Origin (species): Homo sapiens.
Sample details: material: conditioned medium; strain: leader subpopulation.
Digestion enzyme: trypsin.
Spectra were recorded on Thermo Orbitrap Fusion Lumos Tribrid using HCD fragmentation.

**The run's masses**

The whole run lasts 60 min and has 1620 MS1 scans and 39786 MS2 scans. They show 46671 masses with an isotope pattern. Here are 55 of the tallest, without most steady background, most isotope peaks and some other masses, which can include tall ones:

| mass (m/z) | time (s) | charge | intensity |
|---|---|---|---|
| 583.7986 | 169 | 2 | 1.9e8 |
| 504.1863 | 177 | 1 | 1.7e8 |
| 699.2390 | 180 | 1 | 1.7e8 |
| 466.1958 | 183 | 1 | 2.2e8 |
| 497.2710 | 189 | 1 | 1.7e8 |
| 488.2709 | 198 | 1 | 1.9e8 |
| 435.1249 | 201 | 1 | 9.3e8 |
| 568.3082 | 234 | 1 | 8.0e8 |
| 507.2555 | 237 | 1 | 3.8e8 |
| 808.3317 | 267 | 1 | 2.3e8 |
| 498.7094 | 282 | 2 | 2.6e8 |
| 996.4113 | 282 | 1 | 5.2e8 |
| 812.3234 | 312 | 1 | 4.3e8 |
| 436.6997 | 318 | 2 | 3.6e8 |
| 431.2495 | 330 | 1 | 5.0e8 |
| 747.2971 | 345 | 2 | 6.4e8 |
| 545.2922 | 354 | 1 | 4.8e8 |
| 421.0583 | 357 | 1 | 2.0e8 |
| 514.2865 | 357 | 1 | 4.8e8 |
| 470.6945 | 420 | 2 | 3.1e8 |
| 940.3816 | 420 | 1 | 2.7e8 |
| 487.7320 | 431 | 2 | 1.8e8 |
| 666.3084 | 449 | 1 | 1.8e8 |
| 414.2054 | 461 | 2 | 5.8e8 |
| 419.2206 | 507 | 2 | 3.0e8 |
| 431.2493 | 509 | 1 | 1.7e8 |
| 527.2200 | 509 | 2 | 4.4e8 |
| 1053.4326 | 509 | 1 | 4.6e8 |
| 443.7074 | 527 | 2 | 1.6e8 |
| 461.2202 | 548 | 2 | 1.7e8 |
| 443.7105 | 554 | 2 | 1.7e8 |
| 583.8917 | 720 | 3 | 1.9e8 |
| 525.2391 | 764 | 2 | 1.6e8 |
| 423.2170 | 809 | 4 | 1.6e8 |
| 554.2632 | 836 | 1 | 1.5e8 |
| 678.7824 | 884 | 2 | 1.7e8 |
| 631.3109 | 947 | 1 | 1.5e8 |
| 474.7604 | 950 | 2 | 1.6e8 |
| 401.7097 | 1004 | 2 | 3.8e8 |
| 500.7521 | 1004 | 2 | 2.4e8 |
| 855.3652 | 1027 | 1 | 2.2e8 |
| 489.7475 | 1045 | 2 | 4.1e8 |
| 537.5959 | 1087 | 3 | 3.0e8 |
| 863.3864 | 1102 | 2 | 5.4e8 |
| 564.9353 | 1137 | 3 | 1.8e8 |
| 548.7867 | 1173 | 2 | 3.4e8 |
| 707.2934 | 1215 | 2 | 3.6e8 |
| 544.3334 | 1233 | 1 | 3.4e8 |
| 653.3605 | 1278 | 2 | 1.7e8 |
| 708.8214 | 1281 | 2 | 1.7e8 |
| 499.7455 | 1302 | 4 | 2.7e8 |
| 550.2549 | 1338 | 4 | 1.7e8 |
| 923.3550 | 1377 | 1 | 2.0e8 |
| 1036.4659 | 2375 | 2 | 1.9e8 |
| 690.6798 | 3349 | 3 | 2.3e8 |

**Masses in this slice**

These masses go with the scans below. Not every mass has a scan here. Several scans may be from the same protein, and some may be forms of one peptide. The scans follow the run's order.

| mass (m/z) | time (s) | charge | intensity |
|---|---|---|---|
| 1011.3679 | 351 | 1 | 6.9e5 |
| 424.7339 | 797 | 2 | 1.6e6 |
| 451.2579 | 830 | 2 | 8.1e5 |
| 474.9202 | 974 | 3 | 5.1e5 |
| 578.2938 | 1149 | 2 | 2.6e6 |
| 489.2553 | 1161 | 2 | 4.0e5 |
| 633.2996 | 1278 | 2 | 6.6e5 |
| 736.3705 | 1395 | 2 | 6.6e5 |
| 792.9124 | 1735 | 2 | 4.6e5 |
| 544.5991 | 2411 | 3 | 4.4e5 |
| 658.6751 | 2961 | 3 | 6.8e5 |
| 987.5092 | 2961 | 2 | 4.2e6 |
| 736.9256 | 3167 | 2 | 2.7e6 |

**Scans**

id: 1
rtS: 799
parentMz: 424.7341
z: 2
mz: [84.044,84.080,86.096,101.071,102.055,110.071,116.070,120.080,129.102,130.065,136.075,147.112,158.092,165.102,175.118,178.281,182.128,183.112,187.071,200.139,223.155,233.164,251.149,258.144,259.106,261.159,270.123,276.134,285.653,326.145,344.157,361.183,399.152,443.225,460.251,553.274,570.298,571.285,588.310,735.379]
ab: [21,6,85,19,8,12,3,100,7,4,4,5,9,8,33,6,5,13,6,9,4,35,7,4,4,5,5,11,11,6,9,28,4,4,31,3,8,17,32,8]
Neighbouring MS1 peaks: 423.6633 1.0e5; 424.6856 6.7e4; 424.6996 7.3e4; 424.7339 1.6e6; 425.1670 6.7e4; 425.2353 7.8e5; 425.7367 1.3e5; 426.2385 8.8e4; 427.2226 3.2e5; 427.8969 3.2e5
What each peak is: [(175.118, "y1 +R"), (361.183, "y3 +GE"), (460.251, "y4 +V"), (588.310, "y5 +Q"), (735.379, "y6 +F"), (261.159, "b2 +LF"), (158.092, "y1-17"), (344.157, "y3-17"), (443.225, "y4-17"), (570.298, "y5-18"), (571.285, "y5-17"), (285.653, "y5-18^2+"), (233.164, "a2"), (187.071, "internal GE"), (276.134, "internal FQ"), (84.044, "E-18 immonium"), (86.096, "L/I immonium"), (101.071, "Q immonium"), (102.055, "E immonium"), (120.080, "F immonium")]
Possible identities: {"LFQVGER": 0.99}
Source protein: Angiopoietin-related protein 4 (ANGPTL4, Q9BY76)

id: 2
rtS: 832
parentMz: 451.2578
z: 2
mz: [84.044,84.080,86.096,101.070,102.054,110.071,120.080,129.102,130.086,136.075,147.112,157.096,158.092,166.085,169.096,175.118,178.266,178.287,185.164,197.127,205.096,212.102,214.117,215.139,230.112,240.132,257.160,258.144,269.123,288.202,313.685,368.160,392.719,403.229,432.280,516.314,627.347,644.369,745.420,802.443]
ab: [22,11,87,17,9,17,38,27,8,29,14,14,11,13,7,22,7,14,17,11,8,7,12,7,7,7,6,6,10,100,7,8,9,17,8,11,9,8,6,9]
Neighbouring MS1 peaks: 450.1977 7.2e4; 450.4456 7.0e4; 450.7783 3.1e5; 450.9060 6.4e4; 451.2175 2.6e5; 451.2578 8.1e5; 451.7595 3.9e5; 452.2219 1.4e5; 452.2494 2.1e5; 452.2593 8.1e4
What each peak is: [(175.118, "y1 +R"), (288.202, "y2 +L"), (403.229, "y3 +D"), (516.314, "y4 +I"), (644.369, "y5 +Q"), (745.420, "y6 +T"), (802.443, "y7 +G"), (157.096, "b2 +VG"), (258.144, "b3 +T"), (158.092, "y1-17"), (627.347, "y5-17"), (313.685, "y5-18^2+"), (392.719, "y7-18^2+"), (240.132, "b3-18"), (129.102, "a2"), (212.102, "internal TQ-18"), (230.112, "internal TQ"), (84.044, "Q-17 immonium"), (86.096, "L/I immonium"), (101.070, "Q immonium")]
Possible identities: {"VGTQIDLR": 0.99}
Source protein: Cell division control protein 42 homolog (CDC42, P60953)

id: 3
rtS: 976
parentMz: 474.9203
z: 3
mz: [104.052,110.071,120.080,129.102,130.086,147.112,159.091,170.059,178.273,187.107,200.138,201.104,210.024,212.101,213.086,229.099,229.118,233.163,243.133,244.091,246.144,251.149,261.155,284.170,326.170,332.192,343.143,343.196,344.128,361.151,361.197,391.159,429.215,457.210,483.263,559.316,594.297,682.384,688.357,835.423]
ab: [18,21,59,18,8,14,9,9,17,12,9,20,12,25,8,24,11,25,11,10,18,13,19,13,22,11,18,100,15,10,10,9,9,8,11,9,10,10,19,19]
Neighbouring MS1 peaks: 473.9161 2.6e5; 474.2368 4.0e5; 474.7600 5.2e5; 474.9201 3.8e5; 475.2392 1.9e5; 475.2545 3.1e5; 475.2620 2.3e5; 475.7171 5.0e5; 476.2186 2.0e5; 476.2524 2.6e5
What each peak is: [(147.112, "y1 +K"), (284.170, "y2 +H"), (682.384, "y6"), (251.149, "b2 +HL"), (594.297, "b5 +QSQ"), (129.102, "y1-18"), (130.086, "y1-17"), (361.197, "b3-18"), (110.071, "H immonium"), (120.080, "F immonium")]
Possible identities: {"HLQSQFGLLDHK": 0.90}
Source protein: Angiopoietin-related protein 4 (ANGPTL4, Q9BY76)

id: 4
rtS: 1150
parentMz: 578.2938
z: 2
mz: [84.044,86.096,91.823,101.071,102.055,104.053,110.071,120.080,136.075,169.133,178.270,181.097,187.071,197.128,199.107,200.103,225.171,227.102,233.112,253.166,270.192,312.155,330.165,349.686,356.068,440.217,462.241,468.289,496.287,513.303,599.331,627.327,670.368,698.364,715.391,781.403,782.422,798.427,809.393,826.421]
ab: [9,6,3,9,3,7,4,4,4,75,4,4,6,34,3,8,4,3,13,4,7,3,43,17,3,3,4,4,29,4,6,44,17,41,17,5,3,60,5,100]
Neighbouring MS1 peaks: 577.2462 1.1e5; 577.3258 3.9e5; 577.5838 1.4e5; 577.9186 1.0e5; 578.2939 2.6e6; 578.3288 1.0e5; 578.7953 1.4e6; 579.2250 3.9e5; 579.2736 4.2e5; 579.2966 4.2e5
What each peak is: [(233.112, "y2 +VD"), (330.165, "y3 +P"), (270.192, "b2 +RL"), (496.287, "b4 +PE"), (627.327, "b5 +M"), (698.364, "b6 +A"), (349.686, "b6^2+"), (826.421, "b7 +Q"), (462.241, "b8^2+ +P"), (312.155, "y3-18"), (440.217, "y4-18"), (253.166, "b2-17"), (809.393, "b7-17"), (468.289, "a4"), (599.331, "a5"), (670.368, "a6"), (798.427, "a7"), (169.133, "internal PV-28"), (197.128, "internal PV"), (199.107, "internal PE-28"), (200.103, "internal AQ"), (227.102, "internal PE"), (84.044, "E-18 immonium"), (86.096, "L/I immonium"), (101.071, "Q immonium"), (102.055, "E immonium"), (104.053, "M immonium")]
Possible identities: {"RLPEMAQPVD": 0.99}
Source protein: Angiopoietin-related protein 4 (ANGPTL4, Q9BY76)

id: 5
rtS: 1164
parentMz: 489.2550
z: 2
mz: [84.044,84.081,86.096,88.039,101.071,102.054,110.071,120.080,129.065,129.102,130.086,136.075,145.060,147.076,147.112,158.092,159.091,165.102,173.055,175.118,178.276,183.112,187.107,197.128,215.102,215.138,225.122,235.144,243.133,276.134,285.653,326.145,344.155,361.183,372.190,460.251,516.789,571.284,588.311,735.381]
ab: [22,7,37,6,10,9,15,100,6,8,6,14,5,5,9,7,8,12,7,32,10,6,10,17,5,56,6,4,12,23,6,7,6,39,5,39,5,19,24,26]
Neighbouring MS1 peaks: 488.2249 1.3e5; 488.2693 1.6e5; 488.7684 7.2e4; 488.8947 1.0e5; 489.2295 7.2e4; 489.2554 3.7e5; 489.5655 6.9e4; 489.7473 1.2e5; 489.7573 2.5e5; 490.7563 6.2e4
Against scan 1, the neutral mass is about 129.04 Da heavier. Recurring here: that scan's y1, y3, y4, y5 and y6.
What each peak is: [(175.118, "y1 +R"), (361.183, "y3 +GE"), (460.251, "y4 +V"), (588.311, "y5 +Q"), (735.381, "y6 +F"), (243.133, "b2 +EL"), (158.092, "y1-17"), (344.155, "y3-17"), (571.284, "y5-17"), (285.653, "y5-18^2+"), (225.122, "b2-18"), (372.190, "b3-18"), (102.054, "a1"), (215.138, "a2"), (276.134, "internal FQ"), (84.044, "E-18 immonium"), (86.096, "L/I immonium"), (101.071, "Q immonium"), (120.080, "F immonium")]
Possible identities: {"ELFQVGER": 0.99}
Source protein: Angiopoietin-related protein 4 (ANGPTL4, Q9BY76)

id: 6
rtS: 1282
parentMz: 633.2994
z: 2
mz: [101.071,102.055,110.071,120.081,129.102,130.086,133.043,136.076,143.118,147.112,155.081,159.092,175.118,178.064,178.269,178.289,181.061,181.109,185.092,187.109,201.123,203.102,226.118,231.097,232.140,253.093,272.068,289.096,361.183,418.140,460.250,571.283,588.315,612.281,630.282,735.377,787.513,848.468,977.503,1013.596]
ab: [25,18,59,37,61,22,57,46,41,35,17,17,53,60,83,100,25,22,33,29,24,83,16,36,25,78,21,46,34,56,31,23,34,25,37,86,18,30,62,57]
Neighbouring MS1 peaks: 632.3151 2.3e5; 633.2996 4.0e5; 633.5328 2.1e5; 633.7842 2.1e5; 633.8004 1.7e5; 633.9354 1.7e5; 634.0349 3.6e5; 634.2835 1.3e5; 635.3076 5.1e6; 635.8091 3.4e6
Compared with scan 5, this peptide measures about 288.09 Da heavier. The peaks in common include that scan's y1, y3, y4, y5 and y6.
What each peak is: [(175.118, "y1 +R"), (361.183, "y3 +GE"), (460.250, "y4 +V"), (588.315, "y5 +Q"), (735.377, "y6 +F"), (848.468, "y7 +L"), (977.503, "y8 +E"), (289.096, "b2 +C(+57.02)Q"), (418.140, "b3 +E"), (571.283, "y5-17"), (272.068, "b2-17"), (133.043, "a1"), (101.071, "Q immonium"), (102.055, "E immonium"), (120.081, "F immonium")]
Possible identities: {"C(+57.02)QELFQVGER": 0.99}
Source protein: Angiopoietin-related protein 4 (ANGPTL4, Q9BY76)

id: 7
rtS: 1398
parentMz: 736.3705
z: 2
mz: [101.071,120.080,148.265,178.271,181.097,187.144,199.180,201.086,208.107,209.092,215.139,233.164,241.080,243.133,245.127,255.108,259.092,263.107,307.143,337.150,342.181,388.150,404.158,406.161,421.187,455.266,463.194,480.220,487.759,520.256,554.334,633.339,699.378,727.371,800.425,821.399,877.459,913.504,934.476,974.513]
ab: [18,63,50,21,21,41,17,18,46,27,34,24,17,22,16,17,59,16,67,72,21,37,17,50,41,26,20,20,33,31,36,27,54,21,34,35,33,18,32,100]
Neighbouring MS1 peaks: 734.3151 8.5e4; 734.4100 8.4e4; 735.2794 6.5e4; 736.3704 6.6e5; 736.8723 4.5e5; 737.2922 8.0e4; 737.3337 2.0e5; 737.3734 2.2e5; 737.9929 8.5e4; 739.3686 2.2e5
What each peak is: [(307.143, "y2 +C(+57.02)K"), (421.187, "y3 +N"), (520.256, "y4 +V"), (633.339, "y5 +L"), (877.459, "y7 +PF"), (974.513, "y8 +P"), (487.759, "y8^2+"), (404.158, "y3-17"), (208.107, "b2-18"), (209.092, "b2-17"), (337.150, "b3-17"), (480.220, "b5-18"), (821.399, "b8-18"), (934.476, "b9-18"), (101.071, "a1"), (727.371, "parent-18^2+"), (245.127, "internal PF"), (342.181, "internal PPF"), (455.266, "internal PPFL"), (554.334, "internal PPFLV"), (120.080, "F immonium")]
Possible identities: {"QPQGSPPFLVNC(+57.02)K": 0.99}
Source protein: Angiopoietin-related protein 4 (ANGPTL4, Q9BY76)

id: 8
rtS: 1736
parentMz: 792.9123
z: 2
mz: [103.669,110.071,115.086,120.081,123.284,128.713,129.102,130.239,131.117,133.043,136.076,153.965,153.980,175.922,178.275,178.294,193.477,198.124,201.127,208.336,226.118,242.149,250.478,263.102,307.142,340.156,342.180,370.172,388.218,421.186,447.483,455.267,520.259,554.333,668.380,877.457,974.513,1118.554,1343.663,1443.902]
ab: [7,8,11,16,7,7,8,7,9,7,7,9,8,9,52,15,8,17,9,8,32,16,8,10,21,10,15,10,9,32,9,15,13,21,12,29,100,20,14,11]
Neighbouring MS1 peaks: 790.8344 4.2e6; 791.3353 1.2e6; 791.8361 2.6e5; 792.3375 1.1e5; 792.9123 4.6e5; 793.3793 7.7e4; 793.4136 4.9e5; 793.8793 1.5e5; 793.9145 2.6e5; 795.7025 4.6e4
Compared with scan 7, this peptide measures about 113.08 Da heavier. The peaks in common include that scan's y2, y3, y4, y7 and y8.
What each peak is: [(307.142, "y2 +C(+57.02)K"), (421.186, "y3 +N"), (520.259, "y4 +V"), (877.457, "y7 +PFL"), (974.513, "y8 +P"), (1118.554, "y10 +GS"), (1343.663, "y12 +PQ"), (242.149, "b2 +IQ"), (129.102, "y1-18"), (198.124, "internal QP-28"), (226.118, "internal QP"), (342.180, "internal PPF"), (370.172, "internal PQGS"), (455.267, "internal PPFL"), (554.333, "internal PPFLV"), (120.081, "F immonium"), (133.043, "C(cam) immonium")]
Possible identities: {"IQPQGSPPFLVNC(+57.02)K": 0.99}
Source protein: Angiopoietin-related protein 4 (ANGPTL4, Q9BY76)

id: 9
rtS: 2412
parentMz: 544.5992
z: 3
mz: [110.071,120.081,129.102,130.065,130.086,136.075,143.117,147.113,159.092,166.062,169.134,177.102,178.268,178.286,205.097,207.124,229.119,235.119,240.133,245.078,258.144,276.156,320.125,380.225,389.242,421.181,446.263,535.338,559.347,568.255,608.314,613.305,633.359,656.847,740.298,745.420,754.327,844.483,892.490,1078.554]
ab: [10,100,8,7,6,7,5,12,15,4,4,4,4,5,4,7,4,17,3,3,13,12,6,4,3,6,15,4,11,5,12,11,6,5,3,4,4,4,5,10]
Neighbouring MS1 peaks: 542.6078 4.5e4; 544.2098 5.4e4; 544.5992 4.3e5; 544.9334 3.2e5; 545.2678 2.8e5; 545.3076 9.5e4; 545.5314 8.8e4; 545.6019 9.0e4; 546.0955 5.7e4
What each peak is: [(147.113, "y1 +K"), (276.156, "y2 +E"), (389.242, "y3 +L"), (446.263, "y4 +G"), (559.347, "y5 +L"), (745.420, "y6 +W"), (892.490, "y7 +F"), (1078.554, "y9 +GE"), (608.314, "y10^2+ +H"), (656.847, "y11^2+ +P"), (205.097, "b2 +FG"), (320.125, "b3 +D"), (740.298, "b7"), (129.102, "y1-18"), (130.086, "y1-17"), (258.144, "y2-18"), (177.102, "a2"), (207.124, "internal PH-28"), (235.119, "internal PH"), (421.181, "internal PHGE"), (568.255, "internal PHGEF"), (754.327, "internal PHGEFW"), (110.071, "H immonium"), (120.081, "F immonium"), (159.092, "W immonium")]
Possible identities: {"FGDPHGEFWLGLEK": 0.99}
Source protein: Angiopoietin-related protein 4 (ANGPTL4, Q9BY76)

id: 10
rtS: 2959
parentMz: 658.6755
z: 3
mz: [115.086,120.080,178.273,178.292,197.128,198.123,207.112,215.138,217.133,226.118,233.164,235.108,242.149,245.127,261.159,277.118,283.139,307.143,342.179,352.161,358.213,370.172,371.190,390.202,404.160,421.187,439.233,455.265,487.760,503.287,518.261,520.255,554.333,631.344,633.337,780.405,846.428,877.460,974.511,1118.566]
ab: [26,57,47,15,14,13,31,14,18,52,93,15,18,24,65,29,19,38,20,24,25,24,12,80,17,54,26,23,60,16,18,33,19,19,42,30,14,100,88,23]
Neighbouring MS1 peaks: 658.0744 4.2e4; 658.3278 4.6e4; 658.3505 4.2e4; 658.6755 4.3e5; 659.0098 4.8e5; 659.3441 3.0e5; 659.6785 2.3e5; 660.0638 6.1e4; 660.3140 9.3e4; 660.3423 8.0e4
Relative to scan 8, this peptide measures about 389.19 Da heavier. Recurring here: that scan's y2, y3, y4, y7, y8 and y10. Shifted by that mass: that scan's b2 to 631.344 (b5 here).
What each peak is: [(307.143, "y2 +C(+57.02)K"), (421.187, "y3 +N"), (520.255, "y4 +V"), (633.337, "y5 +L"), (780.405, "y6 +F"), (877.460, "y7 +P"), (439.233, "y7^2+"), (974.511, "y8 +P"), (487.760, "y8^2+"), (1118.566, "y10 +GS"), (261.159, "b2 +LF"), (390.202, "b3 +E"), (503.287, "b4 +I"), (631.344, "b5 +Q"), (404.160, "y3-17"), (233.164, "a2"), (198.123, "internal QP-28"), (217.133, "internal PF-28"), (226.118, "internal QP"), (242.149, "internal IQ"), (245.127, "internal PF"), (277.118, "internal FE"), (283.139, "internal PQG"), (342.179, "internal PPF"), (358.213, "internal PFL"), (370.172, "internal PQGS"), (371.190, "internal EIQ"), (455.265, "internal PPFL"), (518.261, "internal FEIQ"), (554.333, "internal PPFLV"), (120.080, "F immonium")]
Possible identities: {"LFEIQPQGSPPFLVNC(+57.02)K": 0.99}
Source protein: Angiopoietin-related protein 4 (ANGPTL4, Q9BY76)

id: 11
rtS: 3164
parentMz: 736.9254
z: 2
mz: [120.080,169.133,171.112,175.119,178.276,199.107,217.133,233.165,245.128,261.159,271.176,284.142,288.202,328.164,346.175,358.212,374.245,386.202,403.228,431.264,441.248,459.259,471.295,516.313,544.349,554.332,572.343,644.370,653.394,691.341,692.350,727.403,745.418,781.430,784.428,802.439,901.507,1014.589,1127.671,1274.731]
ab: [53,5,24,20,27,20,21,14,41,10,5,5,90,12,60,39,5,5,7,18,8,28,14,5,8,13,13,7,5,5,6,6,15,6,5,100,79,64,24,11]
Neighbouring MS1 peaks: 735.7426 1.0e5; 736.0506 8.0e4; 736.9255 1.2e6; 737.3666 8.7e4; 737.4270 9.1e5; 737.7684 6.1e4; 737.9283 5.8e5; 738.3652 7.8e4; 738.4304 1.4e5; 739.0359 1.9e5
Relative to scan 2, the neutral mass is about 571.34 Da heavier. The peaks in common include scan 2's y1, y2, y3, y4, y5, y6 and y7.
What each peak is: [(175.119, "y1 +R"), (288.202, "y2 +L"), (403.228, "y3 +D"), (516.313, "y4 +I"), (644.370, "y5 +Q"), (745.418, "y6 +T"), (802.439, "y7 +G"), (901.507, "y8 +V"), (1014.589, "y9 +L"), (1127.671, "y10 +L"), (1274.731, "y11 +F"), (199.107, "b2 +TP"), (346.175, "b3 +F"), (459.259, "b4 +L"), (572.343, "b5 +L"), (271.176, "y2-17"), (386.202, "y3-17"), (727.403, "y6-18"), (784.428, "y7-18"), (328.164, "b3-18"), (441.248, "b4-18"), (554.332, "b5-18"), (653.394, "b6-18"), (171.112, "a2"), (431.264, "a4"), (544.349, "a5"), (217.133, "internal PF-28"), (233.165, "internal FL-28"), (245.128, "internal PF"), (261.159, "internal FL"), (358.212, "internal PFL"), (374.245, "internal FLL"), (471.295, "internal PFLL"), (120.080, "F immonium")]
Possible identities: {"TPFLLVGTQIDLR": 0.99}
Source protein: Cell division control protein 42 homolog (CDC42, P60953)

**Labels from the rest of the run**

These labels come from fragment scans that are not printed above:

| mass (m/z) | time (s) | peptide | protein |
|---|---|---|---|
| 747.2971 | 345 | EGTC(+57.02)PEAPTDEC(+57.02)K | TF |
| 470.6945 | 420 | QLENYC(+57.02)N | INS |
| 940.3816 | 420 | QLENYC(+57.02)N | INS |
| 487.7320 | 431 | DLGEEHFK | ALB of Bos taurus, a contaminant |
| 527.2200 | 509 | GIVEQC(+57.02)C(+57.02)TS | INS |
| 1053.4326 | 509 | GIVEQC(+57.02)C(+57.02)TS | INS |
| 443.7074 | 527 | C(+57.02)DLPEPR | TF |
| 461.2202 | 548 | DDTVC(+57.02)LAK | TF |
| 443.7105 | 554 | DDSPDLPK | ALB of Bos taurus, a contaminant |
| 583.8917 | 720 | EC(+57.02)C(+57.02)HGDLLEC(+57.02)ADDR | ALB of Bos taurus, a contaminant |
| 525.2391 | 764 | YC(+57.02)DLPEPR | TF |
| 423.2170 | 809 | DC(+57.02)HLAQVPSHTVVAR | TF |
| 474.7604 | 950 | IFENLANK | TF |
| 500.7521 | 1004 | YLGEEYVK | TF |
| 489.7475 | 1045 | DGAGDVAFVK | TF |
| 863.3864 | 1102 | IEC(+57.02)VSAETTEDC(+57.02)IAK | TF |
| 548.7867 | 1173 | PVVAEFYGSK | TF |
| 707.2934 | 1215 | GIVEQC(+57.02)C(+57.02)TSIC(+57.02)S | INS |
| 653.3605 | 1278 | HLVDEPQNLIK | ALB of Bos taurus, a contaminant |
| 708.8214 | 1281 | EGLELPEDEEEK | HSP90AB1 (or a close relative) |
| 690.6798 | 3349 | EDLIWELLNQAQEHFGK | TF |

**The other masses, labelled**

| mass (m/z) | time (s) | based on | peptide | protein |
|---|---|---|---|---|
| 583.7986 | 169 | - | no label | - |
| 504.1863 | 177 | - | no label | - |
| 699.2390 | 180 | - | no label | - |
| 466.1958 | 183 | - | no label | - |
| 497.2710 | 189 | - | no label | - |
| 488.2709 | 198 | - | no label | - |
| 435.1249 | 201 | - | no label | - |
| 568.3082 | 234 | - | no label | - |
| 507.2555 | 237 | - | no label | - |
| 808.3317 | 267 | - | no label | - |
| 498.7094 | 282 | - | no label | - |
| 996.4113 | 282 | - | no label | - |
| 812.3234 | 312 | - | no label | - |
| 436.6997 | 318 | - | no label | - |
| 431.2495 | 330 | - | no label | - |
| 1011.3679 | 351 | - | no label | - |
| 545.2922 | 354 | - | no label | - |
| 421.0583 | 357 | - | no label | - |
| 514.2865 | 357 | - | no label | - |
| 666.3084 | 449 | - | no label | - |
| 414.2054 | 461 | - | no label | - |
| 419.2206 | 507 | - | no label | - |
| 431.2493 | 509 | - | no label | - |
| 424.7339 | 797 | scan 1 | LFQVGER | ANGPTL4 |
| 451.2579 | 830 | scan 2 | VGTQIDLR | CDC42 |
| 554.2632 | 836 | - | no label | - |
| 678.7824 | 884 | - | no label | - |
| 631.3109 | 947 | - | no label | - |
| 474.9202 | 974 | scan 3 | HLQSQFGLLDHK | ANGPTL4 |
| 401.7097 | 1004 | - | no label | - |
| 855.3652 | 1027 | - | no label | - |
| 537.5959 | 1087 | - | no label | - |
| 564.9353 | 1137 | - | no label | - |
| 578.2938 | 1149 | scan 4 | RLPEMAQPVD | ANGPTL4 |
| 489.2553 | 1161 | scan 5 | ELFQVGER | ANGPTL4 |
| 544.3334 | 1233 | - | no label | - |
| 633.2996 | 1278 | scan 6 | C(+57.02)QELFQVGER | ANGPTL4 |
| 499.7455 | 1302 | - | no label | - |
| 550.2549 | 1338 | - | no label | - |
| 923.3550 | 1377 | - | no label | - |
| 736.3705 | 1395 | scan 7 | QPQGSPPFLVNC(+57.02)K | ANGPTL4 |
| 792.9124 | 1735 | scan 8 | IQPQGSPPFLVNC(+57.02)K | ANGPTL4 |
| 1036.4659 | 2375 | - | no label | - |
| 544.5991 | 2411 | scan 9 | FGDPHGEFWLGLEK | ANGPTL4 |
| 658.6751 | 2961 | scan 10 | LFEIQPQGSPPFLVNC(+57.02)K | ANGPTL4 |
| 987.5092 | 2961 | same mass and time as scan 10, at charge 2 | LFEIQPQGSPPFLVNC(+57.02)K | ANGPTL4 |
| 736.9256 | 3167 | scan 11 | TPFLLVGTQIDLR | CDC42 |

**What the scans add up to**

- Scans 1, 3, 4, 5, 6, 7, 8, 9 and 10: 9 peptides of Angiopoietin-related protein 4 (ANGPTL4, Q9BY76). These scans cover residues 139-150, 164-173, 188-197, 201-217 and 248-261 of its 406 residues.
- Scans 2 and 11: 2 peptides of Cell division control protein 42 homolog (CDC42, P60953). These scans cover residues 108-120 of its 191 residues.